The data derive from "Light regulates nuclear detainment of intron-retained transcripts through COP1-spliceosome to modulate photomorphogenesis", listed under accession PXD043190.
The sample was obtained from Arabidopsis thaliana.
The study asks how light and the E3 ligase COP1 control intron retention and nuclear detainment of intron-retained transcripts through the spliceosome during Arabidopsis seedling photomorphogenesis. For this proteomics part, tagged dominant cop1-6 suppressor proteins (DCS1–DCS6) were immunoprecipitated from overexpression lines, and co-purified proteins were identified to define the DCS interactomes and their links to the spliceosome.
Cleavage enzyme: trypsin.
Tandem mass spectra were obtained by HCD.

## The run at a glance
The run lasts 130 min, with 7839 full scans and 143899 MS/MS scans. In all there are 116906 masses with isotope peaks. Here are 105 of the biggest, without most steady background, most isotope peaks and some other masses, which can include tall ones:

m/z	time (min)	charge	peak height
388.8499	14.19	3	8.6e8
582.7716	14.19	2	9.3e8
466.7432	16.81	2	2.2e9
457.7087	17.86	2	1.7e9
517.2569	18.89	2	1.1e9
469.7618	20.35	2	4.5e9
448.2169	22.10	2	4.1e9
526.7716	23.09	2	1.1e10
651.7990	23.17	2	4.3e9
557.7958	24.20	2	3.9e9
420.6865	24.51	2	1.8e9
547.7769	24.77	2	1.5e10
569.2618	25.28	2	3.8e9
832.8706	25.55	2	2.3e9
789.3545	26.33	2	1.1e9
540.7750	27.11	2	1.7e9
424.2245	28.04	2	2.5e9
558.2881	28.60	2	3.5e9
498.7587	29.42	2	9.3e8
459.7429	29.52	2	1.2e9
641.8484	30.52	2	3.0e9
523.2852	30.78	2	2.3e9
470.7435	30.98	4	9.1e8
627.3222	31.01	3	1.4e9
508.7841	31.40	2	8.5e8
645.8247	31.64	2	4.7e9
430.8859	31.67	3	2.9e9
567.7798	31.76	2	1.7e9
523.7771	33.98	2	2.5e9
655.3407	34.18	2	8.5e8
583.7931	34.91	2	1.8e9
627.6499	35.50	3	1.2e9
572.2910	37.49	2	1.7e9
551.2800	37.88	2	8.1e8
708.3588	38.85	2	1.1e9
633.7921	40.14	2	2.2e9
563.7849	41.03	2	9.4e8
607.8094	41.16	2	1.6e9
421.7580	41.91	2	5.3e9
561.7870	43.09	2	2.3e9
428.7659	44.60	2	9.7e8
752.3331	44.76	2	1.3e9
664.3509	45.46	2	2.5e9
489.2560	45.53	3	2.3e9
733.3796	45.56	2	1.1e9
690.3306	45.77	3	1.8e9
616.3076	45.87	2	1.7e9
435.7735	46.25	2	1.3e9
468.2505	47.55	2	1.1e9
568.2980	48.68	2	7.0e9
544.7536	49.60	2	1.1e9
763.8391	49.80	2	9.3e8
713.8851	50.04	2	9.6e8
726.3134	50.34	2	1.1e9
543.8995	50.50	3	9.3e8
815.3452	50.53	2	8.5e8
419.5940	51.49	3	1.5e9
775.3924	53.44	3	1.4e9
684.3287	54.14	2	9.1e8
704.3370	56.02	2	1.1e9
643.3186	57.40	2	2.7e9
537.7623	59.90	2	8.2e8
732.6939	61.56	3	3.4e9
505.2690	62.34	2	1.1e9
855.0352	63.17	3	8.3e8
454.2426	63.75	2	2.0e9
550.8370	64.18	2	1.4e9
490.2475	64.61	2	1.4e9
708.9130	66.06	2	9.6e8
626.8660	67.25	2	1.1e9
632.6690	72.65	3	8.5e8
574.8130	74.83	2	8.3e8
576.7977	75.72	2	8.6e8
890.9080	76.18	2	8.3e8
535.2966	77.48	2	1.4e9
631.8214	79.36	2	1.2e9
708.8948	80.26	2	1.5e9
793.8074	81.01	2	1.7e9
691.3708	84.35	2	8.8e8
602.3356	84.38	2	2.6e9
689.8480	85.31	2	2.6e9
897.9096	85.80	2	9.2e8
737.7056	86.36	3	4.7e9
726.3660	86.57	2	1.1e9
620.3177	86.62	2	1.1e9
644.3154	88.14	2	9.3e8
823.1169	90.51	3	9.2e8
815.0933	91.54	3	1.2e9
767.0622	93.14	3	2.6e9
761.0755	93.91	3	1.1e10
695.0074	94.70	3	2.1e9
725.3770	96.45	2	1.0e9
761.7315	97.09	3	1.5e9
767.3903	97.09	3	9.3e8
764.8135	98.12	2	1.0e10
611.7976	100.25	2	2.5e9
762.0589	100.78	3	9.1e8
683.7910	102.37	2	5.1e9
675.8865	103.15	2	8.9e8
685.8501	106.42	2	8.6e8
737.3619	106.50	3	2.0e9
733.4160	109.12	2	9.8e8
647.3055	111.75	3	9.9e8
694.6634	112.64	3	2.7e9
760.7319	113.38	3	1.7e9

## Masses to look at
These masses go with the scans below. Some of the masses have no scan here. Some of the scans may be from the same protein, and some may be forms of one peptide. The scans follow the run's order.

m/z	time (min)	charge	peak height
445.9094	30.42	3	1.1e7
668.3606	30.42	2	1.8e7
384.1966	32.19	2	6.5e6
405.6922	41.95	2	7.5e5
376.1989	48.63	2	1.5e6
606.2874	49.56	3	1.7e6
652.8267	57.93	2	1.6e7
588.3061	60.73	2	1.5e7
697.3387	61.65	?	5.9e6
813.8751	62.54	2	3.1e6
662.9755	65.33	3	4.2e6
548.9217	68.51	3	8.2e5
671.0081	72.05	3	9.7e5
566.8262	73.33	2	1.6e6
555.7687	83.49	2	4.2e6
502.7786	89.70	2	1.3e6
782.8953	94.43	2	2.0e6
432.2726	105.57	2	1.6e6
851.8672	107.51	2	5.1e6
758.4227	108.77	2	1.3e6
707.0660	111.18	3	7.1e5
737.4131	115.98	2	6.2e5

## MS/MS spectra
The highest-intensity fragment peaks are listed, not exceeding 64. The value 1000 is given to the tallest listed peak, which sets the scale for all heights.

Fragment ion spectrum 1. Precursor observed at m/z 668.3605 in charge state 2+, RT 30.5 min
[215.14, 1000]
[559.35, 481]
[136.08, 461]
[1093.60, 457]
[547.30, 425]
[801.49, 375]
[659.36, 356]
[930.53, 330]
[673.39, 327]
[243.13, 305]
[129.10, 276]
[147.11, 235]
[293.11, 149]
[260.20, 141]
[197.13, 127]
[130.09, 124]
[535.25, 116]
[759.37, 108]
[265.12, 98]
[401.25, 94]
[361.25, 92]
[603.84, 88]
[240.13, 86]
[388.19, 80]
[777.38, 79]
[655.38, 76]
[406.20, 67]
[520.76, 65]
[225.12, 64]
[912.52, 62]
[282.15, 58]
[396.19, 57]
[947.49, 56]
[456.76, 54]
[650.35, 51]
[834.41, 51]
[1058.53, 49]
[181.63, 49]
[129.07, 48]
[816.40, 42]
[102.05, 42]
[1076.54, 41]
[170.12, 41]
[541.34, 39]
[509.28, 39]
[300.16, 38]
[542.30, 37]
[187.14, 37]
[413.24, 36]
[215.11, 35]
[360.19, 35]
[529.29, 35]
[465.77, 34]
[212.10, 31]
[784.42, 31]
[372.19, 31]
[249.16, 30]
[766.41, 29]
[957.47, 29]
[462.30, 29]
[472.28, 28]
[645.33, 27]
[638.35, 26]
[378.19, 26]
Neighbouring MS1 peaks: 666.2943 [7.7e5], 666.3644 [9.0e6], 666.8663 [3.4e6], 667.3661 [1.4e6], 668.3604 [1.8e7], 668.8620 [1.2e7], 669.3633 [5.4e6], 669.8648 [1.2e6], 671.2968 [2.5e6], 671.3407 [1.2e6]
Leading candidate: EIYEKNPTTIK
P(correct): 0.99
Source protein: Large ribosomal subunit protein eL20y (RPL18AB, P51418)
Marked peaks: y1 = 147.11; y2 = 260.20; y3 = 361.25; y4 = 462.30; y5 = 559.35; y6 = 673.39; y7 = 801.49; y7++ = 401.25; y8 = 930.53; y8++ = 465.77; y9 = 1093.60; y9++ = 547.30; y10++ = 603.84; b2 = 243.13; b3 = 406.20; b4 = 535.25; b6 = 777.38; b9 = 1076.54; y1-H2O = 129.10; y1-NH3 = 130.09; y5-H2O = 541.34; y6-H2O = 655.38; y8-H2O = 912.52; y8-H2O++ = 456.76; b2-H2O = 225.12; b3-H2O = 388.19; b5-H2O = 645.33; b6-H2O = 759.37; b8-H2O = 957.47; b9-H2O = 1058.53; a1 = 102.05; a2 = 215.14; precursor-H2O++ = 659.36; int NP = 212.10; int YE-CO = 265.12; int PTT-H2O = 282.15; int YE = 293.11; int PTT = 300.16; int PTTI = 413.24; Y immonium = 136.08

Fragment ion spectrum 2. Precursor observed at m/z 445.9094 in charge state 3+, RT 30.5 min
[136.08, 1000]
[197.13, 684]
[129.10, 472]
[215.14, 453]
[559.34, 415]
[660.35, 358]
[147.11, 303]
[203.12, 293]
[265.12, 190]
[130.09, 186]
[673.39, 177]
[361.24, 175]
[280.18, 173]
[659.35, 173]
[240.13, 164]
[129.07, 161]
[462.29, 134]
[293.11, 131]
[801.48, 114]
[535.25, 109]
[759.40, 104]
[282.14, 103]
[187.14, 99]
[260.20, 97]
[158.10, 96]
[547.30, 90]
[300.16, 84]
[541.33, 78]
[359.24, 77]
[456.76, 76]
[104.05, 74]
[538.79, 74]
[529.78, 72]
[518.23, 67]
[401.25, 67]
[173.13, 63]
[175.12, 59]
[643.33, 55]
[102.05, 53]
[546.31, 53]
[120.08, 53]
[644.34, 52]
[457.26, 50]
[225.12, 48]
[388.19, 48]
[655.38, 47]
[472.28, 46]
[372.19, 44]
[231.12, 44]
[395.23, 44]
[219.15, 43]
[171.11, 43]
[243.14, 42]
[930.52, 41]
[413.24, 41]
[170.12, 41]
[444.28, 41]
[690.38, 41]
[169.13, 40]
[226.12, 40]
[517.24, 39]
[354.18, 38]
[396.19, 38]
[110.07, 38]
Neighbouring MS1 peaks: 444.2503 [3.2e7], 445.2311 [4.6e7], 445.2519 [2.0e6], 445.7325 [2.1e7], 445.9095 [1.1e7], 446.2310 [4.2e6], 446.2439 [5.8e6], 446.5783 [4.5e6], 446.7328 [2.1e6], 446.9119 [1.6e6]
Same neutral mass as scan 1, at another charge and at about the same time. Recurring here: scan 1's y3, y4, y5, y6, y7, y7++, y8 and y9++.
Leading candidate: EIYEKNPTTIK
P(correct): 0.99
Source protein: Large ribosomal subunit protein eL20y (RPL18AB, P51418)
Marked peaks: y1 = 147.11; y2 = 260.20; y3 = 361.24; y4 = 462.29; y5 = 559.34; y5++ = 280.18; y6 = 673.39; y7 = 801.48; y7++ = 401.25; y8 = 930.52; y9++ = 547.30; y1-H2O = 129.10; y1-NH3 = 130.09; y4-H2O = 444.28; y5-H2O = 541.33; y6-H2O = 655.38; y8-H2O++ = 456.76; y8-NH3++ = 457.26; y9-NH3++ = 538.79; b2-H2O = 225.12; b3-H2O = 388.19; a1 = 102.05; a2 = 215.14; int YE-CO = 265.12; int PTT-H2O = 282.14; int YE = 293.11; int PTT = 300.16; int EKN-H2O = 354.18; int EKN = 372.19; int PTTI = 413.24; int YEKN = 535.25; Y immonium = 136.08

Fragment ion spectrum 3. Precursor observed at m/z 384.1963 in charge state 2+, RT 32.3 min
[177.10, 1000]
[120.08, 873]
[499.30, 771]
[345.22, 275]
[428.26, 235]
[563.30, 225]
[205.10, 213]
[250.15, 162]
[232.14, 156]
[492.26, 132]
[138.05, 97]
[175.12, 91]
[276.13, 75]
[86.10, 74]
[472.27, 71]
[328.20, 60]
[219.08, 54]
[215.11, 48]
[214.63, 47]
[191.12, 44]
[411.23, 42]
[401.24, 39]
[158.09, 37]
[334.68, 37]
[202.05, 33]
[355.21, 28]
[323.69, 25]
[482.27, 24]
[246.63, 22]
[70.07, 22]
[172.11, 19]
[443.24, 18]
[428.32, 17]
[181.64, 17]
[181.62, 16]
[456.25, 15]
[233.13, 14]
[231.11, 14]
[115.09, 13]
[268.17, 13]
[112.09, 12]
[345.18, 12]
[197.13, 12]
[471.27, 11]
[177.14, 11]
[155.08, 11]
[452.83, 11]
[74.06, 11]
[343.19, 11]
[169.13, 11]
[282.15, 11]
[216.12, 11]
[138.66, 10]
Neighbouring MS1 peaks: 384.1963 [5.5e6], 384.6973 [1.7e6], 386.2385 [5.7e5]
Leading candidate: GFAM(ox)IGR
P(correct): 0.99
Source protein: Thioredoxin family protein (MED24.18, Q940I2)
Marked peaks: y1 = 175.12; y2 = 232.14; y3 = 345.22; y4 = 492.26; y4++ = 246.63; y5 = 563.30; y5++ = 282.15; b2 = 205.10; b3 = 276.13; y1-NH3 = 158.09; y2-NH3 = 215.11; y3-NH3 = 328.20; y4-CH4SO = 428.26; y4-CH4SO++ = 214.63; y5-CH4SO = 499.30; y5-CH4SO++ = 250.15; a2 = 177.10; int AM(ox) = 219.08; L/I immonium = 86.10; R-NH3 immonium = 112.09; F immonium = 120.08

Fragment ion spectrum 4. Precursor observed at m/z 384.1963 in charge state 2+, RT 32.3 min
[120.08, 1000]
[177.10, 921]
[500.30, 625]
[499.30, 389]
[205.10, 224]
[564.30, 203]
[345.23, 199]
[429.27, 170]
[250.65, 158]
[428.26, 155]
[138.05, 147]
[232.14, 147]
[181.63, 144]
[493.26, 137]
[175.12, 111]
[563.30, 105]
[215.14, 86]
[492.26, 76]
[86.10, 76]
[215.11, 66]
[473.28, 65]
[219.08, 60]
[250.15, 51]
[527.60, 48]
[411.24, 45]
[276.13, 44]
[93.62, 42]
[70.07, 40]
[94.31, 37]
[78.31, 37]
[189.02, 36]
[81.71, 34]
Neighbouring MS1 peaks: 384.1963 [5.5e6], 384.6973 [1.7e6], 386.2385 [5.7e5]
Same precursor as scan 3 and at about the same time. The peaks in common include scan 3's b2, b3, y1, y2, y3, y4 and y5.
Leading candidate: GFAM(ox)IGR
P(correct): 0.99
Source protein: Thioredoxin family protein (MED24.18, Q940I2)
Marked peaks: y1 = 175.12; y2 = 232.14; y3 = 345.23; y4 = 492.26; y5 = 563.30; b2 = 205.10; b3 = 276.13; y2-NH3 = 215.11; y4-CH4SO = 428.26; y5-CH4SO = 499.30; a2 = 177.10; int AM(ox) = 219.08; L/I immonium = 86.10; F immonium = 120.08

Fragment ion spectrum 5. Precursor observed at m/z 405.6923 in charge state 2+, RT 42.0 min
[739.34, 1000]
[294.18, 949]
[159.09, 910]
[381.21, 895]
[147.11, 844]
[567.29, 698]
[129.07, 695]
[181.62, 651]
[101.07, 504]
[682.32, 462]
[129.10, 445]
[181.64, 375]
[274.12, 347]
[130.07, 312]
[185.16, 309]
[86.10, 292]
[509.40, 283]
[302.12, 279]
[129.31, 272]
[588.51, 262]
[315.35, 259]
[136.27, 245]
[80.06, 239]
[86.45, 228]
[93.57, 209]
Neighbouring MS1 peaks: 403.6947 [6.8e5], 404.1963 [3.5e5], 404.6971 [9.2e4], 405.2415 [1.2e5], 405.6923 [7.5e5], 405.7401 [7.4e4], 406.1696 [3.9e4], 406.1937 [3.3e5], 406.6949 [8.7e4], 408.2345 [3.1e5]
Leading candidate: AGDWSFK
P(correct): 0.99
Source protein: AT3g47831/T23J7 (Q94F43)
Marked peaks: y1 = 147.11; y2 = 294.18; y3 = 381.21; y4 = 567.29; y5 = 682.32; y6 = 739.34; b2 = 129.07; y1-H2O = 129.10; a2 = 101.07; int WS = 274.12; W immonium = 159.09

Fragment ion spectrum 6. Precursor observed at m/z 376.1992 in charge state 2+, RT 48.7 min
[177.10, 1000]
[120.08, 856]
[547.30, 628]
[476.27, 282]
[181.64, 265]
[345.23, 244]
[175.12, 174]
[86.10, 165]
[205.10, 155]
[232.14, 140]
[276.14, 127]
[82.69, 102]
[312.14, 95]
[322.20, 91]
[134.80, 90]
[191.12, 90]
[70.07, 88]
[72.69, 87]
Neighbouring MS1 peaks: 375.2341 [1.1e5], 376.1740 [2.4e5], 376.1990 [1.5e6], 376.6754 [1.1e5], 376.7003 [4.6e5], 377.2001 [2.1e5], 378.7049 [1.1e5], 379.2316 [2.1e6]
Compared with scan 3, this peptide measures about 15.99 Da lighter. Recurring here: that scan's b2, b3, y1, y2 and y3. Shifted by that mass: scan 3's y4 to 476.27, y5 to 547.30.
Leading candidate: GFAMIGR
P(correct): 0.99
Source protein: Thioredoxin family protein (MED24.18, Q940I2)
Marked peaks: y1 = 175.12; y2 = 232.14; y3 = 345.23; y4 = 476.27; y5 = 547.30; b2 = 205.10; b3 = 276.14; a2 = 177.10; L/I immonium = 86.10; F immonium = 120.08

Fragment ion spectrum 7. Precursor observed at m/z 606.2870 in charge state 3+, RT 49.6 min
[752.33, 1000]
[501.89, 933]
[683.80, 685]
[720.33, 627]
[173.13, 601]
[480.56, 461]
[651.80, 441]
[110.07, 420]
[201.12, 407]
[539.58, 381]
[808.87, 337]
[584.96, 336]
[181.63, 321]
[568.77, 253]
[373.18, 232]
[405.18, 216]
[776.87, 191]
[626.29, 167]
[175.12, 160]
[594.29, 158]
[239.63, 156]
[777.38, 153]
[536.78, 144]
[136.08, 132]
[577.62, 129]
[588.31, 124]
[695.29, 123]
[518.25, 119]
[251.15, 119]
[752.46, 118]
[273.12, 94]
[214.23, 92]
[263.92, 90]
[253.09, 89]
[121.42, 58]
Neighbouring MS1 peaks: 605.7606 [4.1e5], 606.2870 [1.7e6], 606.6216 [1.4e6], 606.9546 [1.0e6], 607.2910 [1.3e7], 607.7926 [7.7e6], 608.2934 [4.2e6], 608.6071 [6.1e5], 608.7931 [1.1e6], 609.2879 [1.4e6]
Leading candidate: SLIHDDVLDESDM(ox)RR
P(correct): 0.99
Source protein: Solanesyl diphosphate synthase 1, chloroplastic (SPS1, Q8S948) (or a close relative)
Marked peaks: y1 = 175.12; y3++ = 239.63; y6++ = 405.18; y9++ = 568.77; y10++ = 626.29; y11++ = 683.80; y12++ = 752.33; y12+++ = 501.89; y13++ = 808.87; y13+++ = 539.58; b2 = 201.12; y6-CH4SO++ = 373.18; y9-CH4SO++ = 536.78; y10-CH4SO++ = 594.29; y11-CH4SO++ = 651.80; y12-CH4SO++ = 720.33; y13-CH4SO++ = 776.87; a2 = 173.13; precursor-CH4SO+++ = 584.96; int IH = 251.15; int HD = 253.09; H immonium = 110.07

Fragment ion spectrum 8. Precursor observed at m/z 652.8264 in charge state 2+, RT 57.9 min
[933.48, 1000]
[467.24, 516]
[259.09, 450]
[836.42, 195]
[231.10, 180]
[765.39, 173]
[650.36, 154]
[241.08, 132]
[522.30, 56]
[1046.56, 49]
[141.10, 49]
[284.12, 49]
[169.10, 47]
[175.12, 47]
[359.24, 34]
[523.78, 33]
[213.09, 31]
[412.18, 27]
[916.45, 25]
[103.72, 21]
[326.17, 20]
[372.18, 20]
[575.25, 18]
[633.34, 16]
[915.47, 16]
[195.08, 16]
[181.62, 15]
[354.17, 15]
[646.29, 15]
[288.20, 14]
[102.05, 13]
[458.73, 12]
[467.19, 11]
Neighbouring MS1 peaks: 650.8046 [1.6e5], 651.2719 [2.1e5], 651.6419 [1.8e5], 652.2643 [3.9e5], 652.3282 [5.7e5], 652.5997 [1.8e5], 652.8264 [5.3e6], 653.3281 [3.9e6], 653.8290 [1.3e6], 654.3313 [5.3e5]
Leading candidate: EEIPADQYALR
P(correct): 0.99
Source protein: Thioredoxin family protein (MED24.18, Q940I2)
Marked peaks: y1 = 175.12; y2 = 288.20; y3 = 359.24; y4 = 522.30; y5 = 650.36; y6 = 765.39; y7 = 836.42; y8 = 933.48; y8++ = 467.24; y9 = 1046.56; y9++ = 523.78; b2 = 259.09; b3 = 372.18; y5-NH3 = 633.34; y8-H2O = 915.47; y8-NH3 = 916.45; y8-NH3++ = 458.73; b2-H2O = 241.08; b3-H2O = 354.17; a1 = 102.05; a2 = 231.10; int PA-CO = 141.10; int PA = 169.10; int PAD = 284.12; int PADQ = 412.18; int PADQY = 575.25; int PADQYA = 646.29

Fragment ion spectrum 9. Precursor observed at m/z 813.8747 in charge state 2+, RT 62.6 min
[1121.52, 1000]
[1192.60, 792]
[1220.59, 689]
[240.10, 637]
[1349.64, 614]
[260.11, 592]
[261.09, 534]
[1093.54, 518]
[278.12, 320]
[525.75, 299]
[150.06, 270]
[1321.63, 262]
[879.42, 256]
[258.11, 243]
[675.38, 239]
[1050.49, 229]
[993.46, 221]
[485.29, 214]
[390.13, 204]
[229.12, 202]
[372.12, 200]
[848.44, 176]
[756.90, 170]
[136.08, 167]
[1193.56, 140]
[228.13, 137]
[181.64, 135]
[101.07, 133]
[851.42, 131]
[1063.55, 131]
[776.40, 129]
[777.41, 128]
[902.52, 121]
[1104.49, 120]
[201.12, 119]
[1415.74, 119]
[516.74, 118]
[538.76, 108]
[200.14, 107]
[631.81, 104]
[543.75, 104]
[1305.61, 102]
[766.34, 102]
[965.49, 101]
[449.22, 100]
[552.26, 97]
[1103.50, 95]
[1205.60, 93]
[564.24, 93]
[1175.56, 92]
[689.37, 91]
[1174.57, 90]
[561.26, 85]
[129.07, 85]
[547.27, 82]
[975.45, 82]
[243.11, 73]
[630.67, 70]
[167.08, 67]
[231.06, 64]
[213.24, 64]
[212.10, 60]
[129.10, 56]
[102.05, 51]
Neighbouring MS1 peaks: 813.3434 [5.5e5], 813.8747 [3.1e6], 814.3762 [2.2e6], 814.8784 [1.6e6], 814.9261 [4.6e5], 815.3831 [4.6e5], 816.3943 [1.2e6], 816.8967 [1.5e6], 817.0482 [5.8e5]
Leading candidate: EYRDTTLNGAVEQM
P(correct): 0.99
Source protein: Large ribosomal subunit protein eL20y (RPL18AB, P51418) (or a close relative)
Marked peaks: y1 = 150.06; y2 = 278.12; b3 = 449.22; b4 = 564.24; b6 = 766.34; b7 = 879.42; b8 = 993.46; b9 = 1050.49; b9++ = 525.75; b10 = 1121.52; b10++ = 561.26; b11 = 1220.59; b12 = 1349.64; y2-H2O = 260.11; y2-NH3 = 261.09; y3-NH3 = 390.13; b8-H2O = 975.45; b9-H2O++ = 516.74; b10-H2O = 1103.50; b10-NH3 = 1104.49; b10-H2O++ = 552.26; a1 = 102.05; a7 = 851.42; a10 = 1093.54; a11 = 1192.60; a12 = 1321.63; int GA = 129.07; int LN-CO = 200.14; int VE-CO = 201.12; int LN = 228.13; int VE = 229.12; int EQ-H2O = 240.10; int NGA = 243.11; int EQ = 258.11; Q immonium = 101.07; Y immonium = 136.08

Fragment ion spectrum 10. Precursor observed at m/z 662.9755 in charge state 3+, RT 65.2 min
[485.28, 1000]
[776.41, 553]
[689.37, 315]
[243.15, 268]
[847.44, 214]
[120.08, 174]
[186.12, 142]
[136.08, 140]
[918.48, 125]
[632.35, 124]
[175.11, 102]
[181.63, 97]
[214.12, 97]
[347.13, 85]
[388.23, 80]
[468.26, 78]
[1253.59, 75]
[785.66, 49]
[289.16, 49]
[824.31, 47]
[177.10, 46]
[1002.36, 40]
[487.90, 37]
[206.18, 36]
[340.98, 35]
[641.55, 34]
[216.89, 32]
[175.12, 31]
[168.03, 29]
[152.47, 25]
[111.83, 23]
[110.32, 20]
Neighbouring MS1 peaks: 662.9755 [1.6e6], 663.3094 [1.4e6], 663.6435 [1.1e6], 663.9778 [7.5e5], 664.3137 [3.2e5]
Leading candidate: no confident match

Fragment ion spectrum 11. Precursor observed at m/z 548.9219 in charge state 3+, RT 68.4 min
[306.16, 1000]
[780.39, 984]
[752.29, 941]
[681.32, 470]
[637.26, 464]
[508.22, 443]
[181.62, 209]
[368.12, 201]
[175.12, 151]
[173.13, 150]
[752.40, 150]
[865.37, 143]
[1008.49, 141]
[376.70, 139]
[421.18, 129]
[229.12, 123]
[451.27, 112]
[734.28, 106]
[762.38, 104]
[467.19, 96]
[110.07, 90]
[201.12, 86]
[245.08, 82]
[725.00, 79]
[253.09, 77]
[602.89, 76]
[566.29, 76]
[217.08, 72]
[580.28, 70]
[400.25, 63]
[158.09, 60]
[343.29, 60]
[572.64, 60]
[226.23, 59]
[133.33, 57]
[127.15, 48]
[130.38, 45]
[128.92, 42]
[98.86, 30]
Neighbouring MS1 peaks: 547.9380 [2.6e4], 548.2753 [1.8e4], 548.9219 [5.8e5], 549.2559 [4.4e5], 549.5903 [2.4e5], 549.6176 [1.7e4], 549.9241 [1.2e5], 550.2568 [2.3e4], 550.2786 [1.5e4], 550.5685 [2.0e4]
Leading candidate: SLIHDDVLDESDMR
P(correct): 0.99
Source protein: Solanesyl diphosphate synthase 1, chloroplastic (SPS1, Q8S948) (or a close relative)
Marked peaks: y1 = 175.12; y2 = 306.16; y3 = 421.18; y4 = 508.22; y5 = 637.26; y6 = 752.29; y7 = 865.37; b2 = 201.12; b4 = 451.27; b5 = 566.29; b6 = 681.32; b7 = 780.39; b9 = 1008.49; y1-NH3 = 158.09; y6-H2O = 734.28; b7-H2O = 762.38; a2 = 173.13; a7 = 752.40; int ES = 217.08; int LD = 229.12; int DE = 245.08; int HD = 253.09; int HDD = 368.12; int HDDV = 467.19; H immonium = 110.07

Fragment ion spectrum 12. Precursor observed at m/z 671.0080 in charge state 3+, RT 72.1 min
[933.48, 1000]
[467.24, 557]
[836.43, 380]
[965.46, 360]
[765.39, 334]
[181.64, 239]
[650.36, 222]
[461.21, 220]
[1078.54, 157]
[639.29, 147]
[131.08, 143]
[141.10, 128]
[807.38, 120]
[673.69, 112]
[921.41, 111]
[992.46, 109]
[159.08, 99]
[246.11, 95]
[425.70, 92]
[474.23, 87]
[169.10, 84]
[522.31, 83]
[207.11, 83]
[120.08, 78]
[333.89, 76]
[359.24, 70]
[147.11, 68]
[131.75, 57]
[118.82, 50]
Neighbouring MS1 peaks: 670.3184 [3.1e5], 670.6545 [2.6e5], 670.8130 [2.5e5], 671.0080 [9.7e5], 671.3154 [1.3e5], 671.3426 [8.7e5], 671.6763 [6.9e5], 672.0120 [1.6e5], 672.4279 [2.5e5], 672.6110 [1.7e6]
Relative to scan 8, this peptide measures about 706.36 Da heavier. The peaks in common include scan 8's y3, y4, y5, y6, y8 and y8++. Moved by the same mass: that scan's b2 to 965.46 (b9 here), b3 to 1078.54 (b10 here).
Leading candidate: SASFVSKEEIPADQYALR
P(correct): 0.99
Source protein: Thioredoxin family protein (MED24.18, Q940I2)
Marked peaks: y3 = 359.24; y4 = 522.31; y5 = 650.36; y6 = 765.39; y8 = 933.48; y8++ = 467.24; b2 = 159.08; b3 = 246.11; b8 = 836.43; b9 = 965.46; b10 = 1078.54; b5-H2O = 474.23; a2 = 131.08; int PA-CO = 141.10; int PA = 169.10; F immonium = 120.08

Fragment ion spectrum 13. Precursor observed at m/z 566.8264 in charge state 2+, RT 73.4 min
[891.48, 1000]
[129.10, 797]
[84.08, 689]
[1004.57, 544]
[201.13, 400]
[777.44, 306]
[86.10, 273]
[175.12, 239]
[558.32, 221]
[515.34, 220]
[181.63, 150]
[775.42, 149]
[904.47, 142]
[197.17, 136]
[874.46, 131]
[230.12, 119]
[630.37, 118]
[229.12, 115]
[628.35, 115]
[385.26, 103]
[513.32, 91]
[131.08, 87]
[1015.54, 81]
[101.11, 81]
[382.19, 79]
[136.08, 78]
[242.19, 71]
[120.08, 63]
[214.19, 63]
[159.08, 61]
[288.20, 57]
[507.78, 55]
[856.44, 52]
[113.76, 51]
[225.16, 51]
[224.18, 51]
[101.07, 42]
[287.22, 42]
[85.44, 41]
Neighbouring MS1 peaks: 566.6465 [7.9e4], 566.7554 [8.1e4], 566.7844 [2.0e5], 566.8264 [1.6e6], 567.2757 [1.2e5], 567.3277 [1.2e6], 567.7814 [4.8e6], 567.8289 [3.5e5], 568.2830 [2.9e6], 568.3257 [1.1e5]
Leading candidate: KLNFDNLLR
P(correct): 0.99
Source protein: hypothetical protein (AT9943_LOCUS3447, A0A7G2DWJ7)
Marked peaks: y1 = 175.12; y4 = 515.34; y5 = 630.37; y6 = 777.44; y7 = 891.48; y8 = 1004.57; b2 = 242.19; y7-NH3 = 874.46; b2-H2O = 224.18; b2-NH3 = 225.16; a1 = 101.11; a2 = 214.19; precursor-NH3++ = 558.32; K-NH3 immonium = 84.08; L/I immonium = 86.10; F immonium = 120.08

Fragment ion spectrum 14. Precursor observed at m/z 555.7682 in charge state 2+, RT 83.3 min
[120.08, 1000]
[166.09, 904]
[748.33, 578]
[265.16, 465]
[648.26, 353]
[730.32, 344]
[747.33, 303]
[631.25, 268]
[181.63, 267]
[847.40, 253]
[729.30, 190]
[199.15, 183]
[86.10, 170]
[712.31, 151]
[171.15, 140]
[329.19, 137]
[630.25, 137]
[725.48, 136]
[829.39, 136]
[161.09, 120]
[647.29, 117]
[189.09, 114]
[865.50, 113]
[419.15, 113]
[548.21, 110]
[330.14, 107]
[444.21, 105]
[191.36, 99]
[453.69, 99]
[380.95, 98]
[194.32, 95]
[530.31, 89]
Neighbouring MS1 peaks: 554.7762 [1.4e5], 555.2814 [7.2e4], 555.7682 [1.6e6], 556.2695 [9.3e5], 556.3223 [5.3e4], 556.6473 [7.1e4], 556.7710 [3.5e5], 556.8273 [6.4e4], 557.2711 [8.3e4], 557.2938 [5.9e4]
Leading candidate: TSDDTGAVVVF
P(correct): 0.99
Source protein: Thioredoxin family protein (MED24.18, Q940I2)
Marked peaks: y1 = 166.09; y2 = 265.16; b2 = 189.09; b4 = 419.15; b7 = 648.26; b8 = 747.33; b7-H2O = 630.25; a2 = 161.09; int VV-CO = 171.15; int VV = 199.15; int TGAV = 329.19; F immonium = 120.08

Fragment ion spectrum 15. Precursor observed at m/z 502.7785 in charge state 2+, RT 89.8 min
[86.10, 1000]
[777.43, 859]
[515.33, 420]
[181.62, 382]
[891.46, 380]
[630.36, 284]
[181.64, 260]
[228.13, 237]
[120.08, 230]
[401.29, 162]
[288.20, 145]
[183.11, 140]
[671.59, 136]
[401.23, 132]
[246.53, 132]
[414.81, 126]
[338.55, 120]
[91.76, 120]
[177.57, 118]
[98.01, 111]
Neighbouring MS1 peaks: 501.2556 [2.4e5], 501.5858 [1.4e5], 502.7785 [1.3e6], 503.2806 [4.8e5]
Compared with scan 13, this peptide measures about 128.10 Da lighter. The peaks in common include that scan's y4, y5, y6 and y7.
Leading candidate: LNFDNLLR
P(correct): 0.99
Source protein: hypothetical protein (AT9943_LOCUS3447, A0A7G2DWJ7)
Marked peaks: y2 = 288.20; y3 = 401.29; y4 = 515.33; y5 = 630.36; y6 = 777.43; y7 = 891.46; b2 = 228.13; L/I immonium = 86.10; F immonium = 120.08

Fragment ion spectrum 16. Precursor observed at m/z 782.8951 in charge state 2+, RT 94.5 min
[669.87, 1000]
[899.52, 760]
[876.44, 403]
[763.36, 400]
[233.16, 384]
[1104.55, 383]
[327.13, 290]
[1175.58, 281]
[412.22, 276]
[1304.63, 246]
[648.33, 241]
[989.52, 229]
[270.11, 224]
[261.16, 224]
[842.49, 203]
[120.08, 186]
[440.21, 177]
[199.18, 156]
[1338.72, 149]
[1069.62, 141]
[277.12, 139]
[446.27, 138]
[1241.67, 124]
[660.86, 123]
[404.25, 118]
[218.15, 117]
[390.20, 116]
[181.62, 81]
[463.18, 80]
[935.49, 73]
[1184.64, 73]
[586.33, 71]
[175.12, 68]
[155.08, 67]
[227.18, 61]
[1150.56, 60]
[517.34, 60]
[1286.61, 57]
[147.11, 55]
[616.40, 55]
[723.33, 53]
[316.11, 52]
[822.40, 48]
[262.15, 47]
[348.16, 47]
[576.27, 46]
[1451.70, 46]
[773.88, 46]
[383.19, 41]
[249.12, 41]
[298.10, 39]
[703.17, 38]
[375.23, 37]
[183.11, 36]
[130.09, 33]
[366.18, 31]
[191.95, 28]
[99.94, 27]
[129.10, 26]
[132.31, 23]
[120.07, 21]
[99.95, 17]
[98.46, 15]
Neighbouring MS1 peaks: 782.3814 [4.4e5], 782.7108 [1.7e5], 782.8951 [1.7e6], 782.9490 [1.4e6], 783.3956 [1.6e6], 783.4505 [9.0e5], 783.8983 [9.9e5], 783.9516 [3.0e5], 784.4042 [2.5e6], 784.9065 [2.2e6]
Leading candidate: IFEADLLDSDAISR
P(correct): 0.99
Source protein: NAD-dependent epimerase/dehydratase domain-containing protein (At2g02400, A0A654ERB4)
Marked peaks: y1 = 175.12; y2 = 262.15; y3 = 375.23; y4 = 446.27; y6 = 648.33; y7 = 763.36; y8 = 876.44; y9 = 989.52; y10 = 1104.55; y11 = 1175.58; y12 = 1304.63; y13 = 1451.70; b2 = 261.16; b3 = 390.20; b5 = 576.27; y12-H2O = 1286.61; a2 = 233.16; precursor-H2O++ = 773.88; int LL-CO = 199.18; int LL = 227.18; int FE-CO = 249.12; int FE = 277.12; int EAD-H2O = 298.10; int EAD = 316.11; int FEA = 348.16; int FEAD = 463.18; F immonium = 120.08

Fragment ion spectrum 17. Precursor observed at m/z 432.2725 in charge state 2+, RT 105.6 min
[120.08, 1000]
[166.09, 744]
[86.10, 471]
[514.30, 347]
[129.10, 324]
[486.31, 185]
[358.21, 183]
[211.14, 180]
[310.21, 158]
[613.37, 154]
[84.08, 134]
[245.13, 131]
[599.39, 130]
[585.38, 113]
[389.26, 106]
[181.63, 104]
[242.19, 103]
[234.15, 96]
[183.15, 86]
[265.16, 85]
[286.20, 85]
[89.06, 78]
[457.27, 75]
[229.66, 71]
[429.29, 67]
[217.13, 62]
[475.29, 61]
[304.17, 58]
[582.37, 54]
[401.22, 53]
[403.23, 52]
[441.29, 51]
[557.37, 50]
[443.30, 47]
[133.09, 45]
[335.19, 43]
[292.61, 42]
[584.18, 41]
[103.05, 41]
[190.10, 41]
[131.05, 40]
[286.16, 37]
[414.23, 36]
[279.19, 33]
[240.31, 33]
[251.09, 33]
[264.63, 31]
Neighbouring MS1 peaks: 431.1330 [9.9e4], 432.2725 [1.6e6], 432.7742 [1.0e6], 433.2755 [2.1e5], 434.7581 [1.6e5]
Leading candidate: IKFPLVF
P(correct): 0.90
Source protein: Large ribosomal subunit protein eL20y (RPL18AB, P51418) (or a close relative)
Marked peaks: y1 = 166.09; y2 = 265.16; y4 = 475.29; b2 = 242.19; b3 = 389.26; b4 = 486.31; b5 = 599.39; b5-NH3 = 582.37; int PL-CO = 183.15; int PL = 211.14; int FP-CO = 217.13; int FP = 245.13; int PLV = 310.21; int FPL = 358.21; K-NH3 immonium = 84.08; L/I immonium = 86.10; F immonium = 120.08

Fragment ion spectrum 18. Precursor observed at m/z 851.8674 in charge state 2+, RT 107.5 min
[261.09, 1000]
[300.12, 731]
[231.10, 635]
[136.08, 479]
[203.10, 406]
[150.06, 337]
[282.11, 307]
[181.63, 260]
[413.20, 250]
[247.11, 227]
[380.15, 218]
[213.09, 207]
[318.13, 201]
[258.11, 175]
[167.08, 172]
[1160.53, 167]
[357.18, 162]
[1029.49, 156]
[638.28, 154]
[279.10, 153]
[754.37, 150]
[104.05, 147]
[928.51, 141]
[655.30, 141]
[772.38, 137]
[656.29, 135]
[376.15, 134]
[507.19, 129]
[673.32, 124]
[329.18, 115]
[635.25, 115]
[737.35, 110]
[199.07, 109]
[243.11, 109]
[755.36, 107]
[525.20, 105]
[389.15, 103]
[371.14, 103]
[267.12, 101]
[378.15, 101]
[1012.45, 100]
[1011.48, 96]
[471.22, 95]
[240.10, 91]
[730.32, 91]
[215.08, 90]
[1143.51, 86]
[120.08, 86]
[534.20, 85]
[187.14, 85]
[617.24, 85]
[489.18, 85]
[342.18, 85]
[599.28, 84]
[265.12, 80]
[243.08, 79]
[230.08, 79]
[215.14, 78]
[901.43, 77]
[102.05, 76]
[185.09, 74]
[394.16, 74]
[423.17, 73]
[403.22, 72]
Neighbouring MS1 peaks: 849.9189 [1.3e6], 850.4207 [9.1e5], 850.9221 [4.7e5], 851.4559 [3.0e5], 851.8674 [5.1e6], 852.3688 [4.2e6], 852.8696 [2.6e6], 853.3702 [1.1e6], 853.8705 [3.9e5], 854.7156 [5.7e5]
Leading candidate: DTTLNGAVEQMYTEM
P(correct): 0.99
Source protein: Large ribosomal subunit protein eL20y (RPL18AB, P51418) (or a close relative)
Marked peaks: y1 = 150.06; y2 = 279.10; y3 = 380.15; b3 = 318.13; b7 = 673.32; b8 = 772.38; b9 = 901.43; b10 = 1029.49; b11 = 1160.53; y2-H2O = 261.09; y4-H2O = 525.20; b2-H2O = 199.07; b3-H2O = 300.12; b4-H2O = 413.20; b7-H2O = 655.30; b7-NH3 = 656.29; b8-H2O = 754.37; b8-NH3 = 755.36; b10-H2O = 1011.48; b10-NH3 = 1012.45; b11-NH3 = 1143.51; int TT-H2O = 185.09; int TL-CO = 187.14; int TT = 203.10; int TE-H2O = 213.09; int TL = 215.14; int TE = 231.10; int EQ-H2O = 240.10; int NGA = 243.11; int YT-H2O = 247.11; int EQ = 258.11; int YT = 265.12; int TLN = 329.18; int NGAV = 342.18; int VEQ = 357.18; int YTE-H2O = 376.15; int YTE = 394.16; int QMY = 423.17; E immonium = 102.05; M immonium = 104.05; Y immonium = 136.08

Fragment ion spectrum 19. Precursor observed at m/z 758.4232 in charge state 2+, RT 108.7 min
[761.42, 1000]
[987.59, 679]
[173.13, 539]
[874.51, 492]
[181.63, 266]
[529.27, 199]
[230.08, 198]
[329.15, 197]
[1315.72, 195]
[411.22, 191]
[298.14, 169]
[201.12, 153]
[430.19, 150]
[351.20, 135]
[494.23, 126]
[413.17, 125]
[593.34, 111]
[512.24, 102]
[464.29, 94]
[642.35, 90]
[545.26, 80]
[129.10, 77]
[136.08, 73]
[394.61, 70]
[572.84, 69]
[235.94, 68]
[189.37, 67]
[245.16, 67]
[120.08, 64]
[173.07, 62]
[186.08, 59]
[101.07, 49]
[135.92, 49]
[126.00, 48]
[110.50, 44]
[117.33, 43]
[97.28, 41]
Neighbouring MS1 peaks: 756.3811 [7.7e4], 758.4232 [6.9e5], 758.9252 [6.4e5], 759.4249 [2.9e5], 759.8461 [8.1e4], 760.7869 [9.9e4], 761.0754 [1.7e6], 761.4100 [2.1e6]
Leading candidate: TVDNVLLPAELFGK
P(correct): 0.99
Source protein: Fasciclin-like arabinogalactan protein 8 (FLA8, O22126) (or a close relative)
Marked peaks: y3 = 351.20; y4 = 464.29; y5 = 593.34; y7 = 761.42; y8 = 874.51; y9 = 987.59; y12 = 1315.72; b2 = 201.12; b4 = 430.19; b5 = 529.27; b6 = 642.35; y1-H2O = 129.10; b3-H2O = 298.14; b4-NH3 = 413.17; b5-NH3 = 512.24; a2 = 173.13; int DN = 230.08; int VDN = 329.15; int LPAE = 411.22; F immonium = 120.08

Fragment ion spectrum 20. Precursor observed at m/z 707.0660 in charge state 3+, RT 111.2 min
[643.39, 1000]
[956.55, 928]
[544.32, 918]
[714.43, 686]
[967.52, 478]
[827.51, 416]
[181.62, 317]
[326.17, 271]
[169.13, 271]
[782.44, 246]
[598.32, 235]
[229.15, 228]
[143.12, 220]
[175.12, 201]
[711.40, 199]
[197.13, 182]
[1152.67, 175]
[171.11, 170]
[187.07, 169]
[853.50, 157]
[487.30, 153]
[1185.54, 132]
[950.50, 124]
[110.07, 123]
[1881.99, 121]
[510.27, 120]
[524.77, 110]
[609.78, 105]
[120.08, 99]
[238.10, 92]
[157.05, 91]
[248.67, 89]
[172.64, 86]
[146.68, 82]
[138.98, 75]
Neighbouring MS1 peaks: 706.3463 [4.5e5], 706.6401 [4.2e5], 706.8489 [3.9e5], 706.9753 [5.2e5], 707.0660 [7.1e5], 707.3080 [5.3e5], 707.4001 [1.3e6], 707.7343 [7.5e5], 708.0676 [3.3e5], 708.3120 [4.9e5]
Leading candidate: AVGEQLIAANPVELAVGNVVR
P(correct): 0.99
Source protein: hypothetical protein (AT9943_LOCUS10370, A0A7G2EKQ1)
Marked peaks: y1 = 175.12; y4 = 487.30; y5 = 544.32; y6 = 643.39; y7 = 714.43; y8 = 827.51; y9 = 956.55; y11 = 1152.67; b2 = 171.11; b6 = 598.32; b7 = 711.40; b8 = 782.44; b10 = 967.52; b10-NH3 = 950.50; a2 = 143.12; int PV-CO = 169.13; int GE = 187.07; int PV = 197.13; int PVE = 326.17

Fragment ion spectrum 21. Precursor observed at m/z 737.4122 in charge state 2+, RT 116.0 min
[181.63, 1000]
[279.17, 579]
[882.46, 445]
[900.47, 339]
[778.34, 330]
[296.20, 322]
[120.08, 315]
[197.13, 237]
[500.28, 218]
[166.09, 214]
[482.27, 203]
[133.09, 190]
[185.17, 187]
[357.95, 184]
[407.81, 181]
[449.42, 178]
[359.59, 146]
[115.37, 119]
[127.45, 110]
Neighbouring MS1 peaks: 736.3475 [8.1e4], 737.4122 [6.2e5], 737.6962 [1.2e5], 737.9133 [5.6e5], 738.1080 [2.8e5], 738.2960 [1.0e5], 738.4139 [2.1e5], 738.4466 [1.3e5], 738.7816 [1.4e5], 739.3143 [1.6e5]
Leading candidate: LADTVLDATPVVIF
P(correct): 0.90
Source protein: Fasciclin-like arabinogalactan protein 8 (FLA8, O22126)
Marked peaks: y1 = 166.09; y2 = 279.17; b5 = 500.28; b9 = 900.47; b5-H2O = 482.27; b9-H2O = 882.46; int PV = 197.13; int PVV = 296.20; F immonium = 120.08

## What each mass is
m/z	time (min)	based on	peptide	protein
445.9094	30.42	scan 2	EIYEKNPTTIK	RPL18AB
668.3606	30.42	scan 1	EIYEKNPTTIK	RPL18AB
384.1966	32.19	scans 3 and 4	GFAM(ox)IGR	MED24.18
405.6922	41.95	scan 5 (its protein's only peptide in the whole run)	AGDWSFK	AT3g47831/T23J7 (Q94F43) (rests on one peptide)
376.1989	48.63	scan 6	GFAMIGR	MED24.18
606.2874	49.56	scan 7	SLIHDDVLDESDM(ox)RR	SPS1 (or a close relative)
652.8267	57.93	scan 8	EEIPADQYALR	MED24.18
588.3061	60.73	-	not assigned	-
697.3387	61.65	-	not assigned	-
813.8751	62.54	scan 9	EYRDTTLNGAVEQM	RPL18AB (or a close relative)
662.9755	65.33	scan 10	not assigned	-
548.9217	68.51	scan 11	SLIHDDVLDESDMR	SPS1 (or a close relative)
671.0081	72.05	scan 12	SASFVSKEEIPADQYALR	MED24.18
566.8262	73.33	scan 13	KLNFDNLLR	hypothetical protein (A0A7G2DWJ7)
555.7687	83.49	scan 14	TSDDTGAVVVF	MED24.18
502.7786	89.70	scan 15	LNFDNLLR	hypothetical protein (A0A7G2DWJ7)
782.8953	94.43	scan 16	IFEADLLDSDAISR	NAD-dependent epimerase/dehydratase domain-containing protein (A0A654ERB4)
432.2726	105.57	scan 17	IKFPLVF	RPL18AB (or a close relative)
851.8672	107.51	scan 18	DTTLNGAVEQMYTEM	RPL18AB (or a close relative)
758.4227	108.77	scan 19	TVDNVLLPAELFGK	FLA8 (or a close relative)
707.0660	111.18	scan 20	AVGEQLIAANPVELAVGNVVR	hypothetical protein (A0A7G2EKQ1)
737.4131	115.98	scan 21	LADTVLDATPVVIF	FLA8

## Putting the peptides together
- Scans 1, 2, 9, 17 and 18: 4 peptides of Large ribosomal subunit protein eL20y (RPL18AB, P51418). These scans cover residues 65-75, 95-112 and 149-155 of its 178 residues. 3 of the peptides could also come from a close relative.
- Scans 3, 4, 6, 8, 12 and 14: 4 peptides of Thioredoxin family protein (MED24.18, Q940I2). These scans cover residues 51-61, 106-123 and 239-245 of its 339 residues.
- Scans 7 and 11: 2 peptides of Solanesyl diphosphate synthase 1, chloroplastic (SPS1, Q8S948). These scans cover residues 167-181 of its 406 residues. Each could also come from a close relative.
- Scans 13 and 15: 2 peptides of hypothetical protein (AT9943_LOCUS3447, A0A7G2DWJ7). These scans cover residues 70-78 of its 247 residues.
- Scans 19 and 21: 2 peptides of Fasciclin-like arabinogalactan protein 8 (FLA8, O22126). These scans cover residues 307-334 of its 420 residues. 1 of the peptides could also come from a close relative.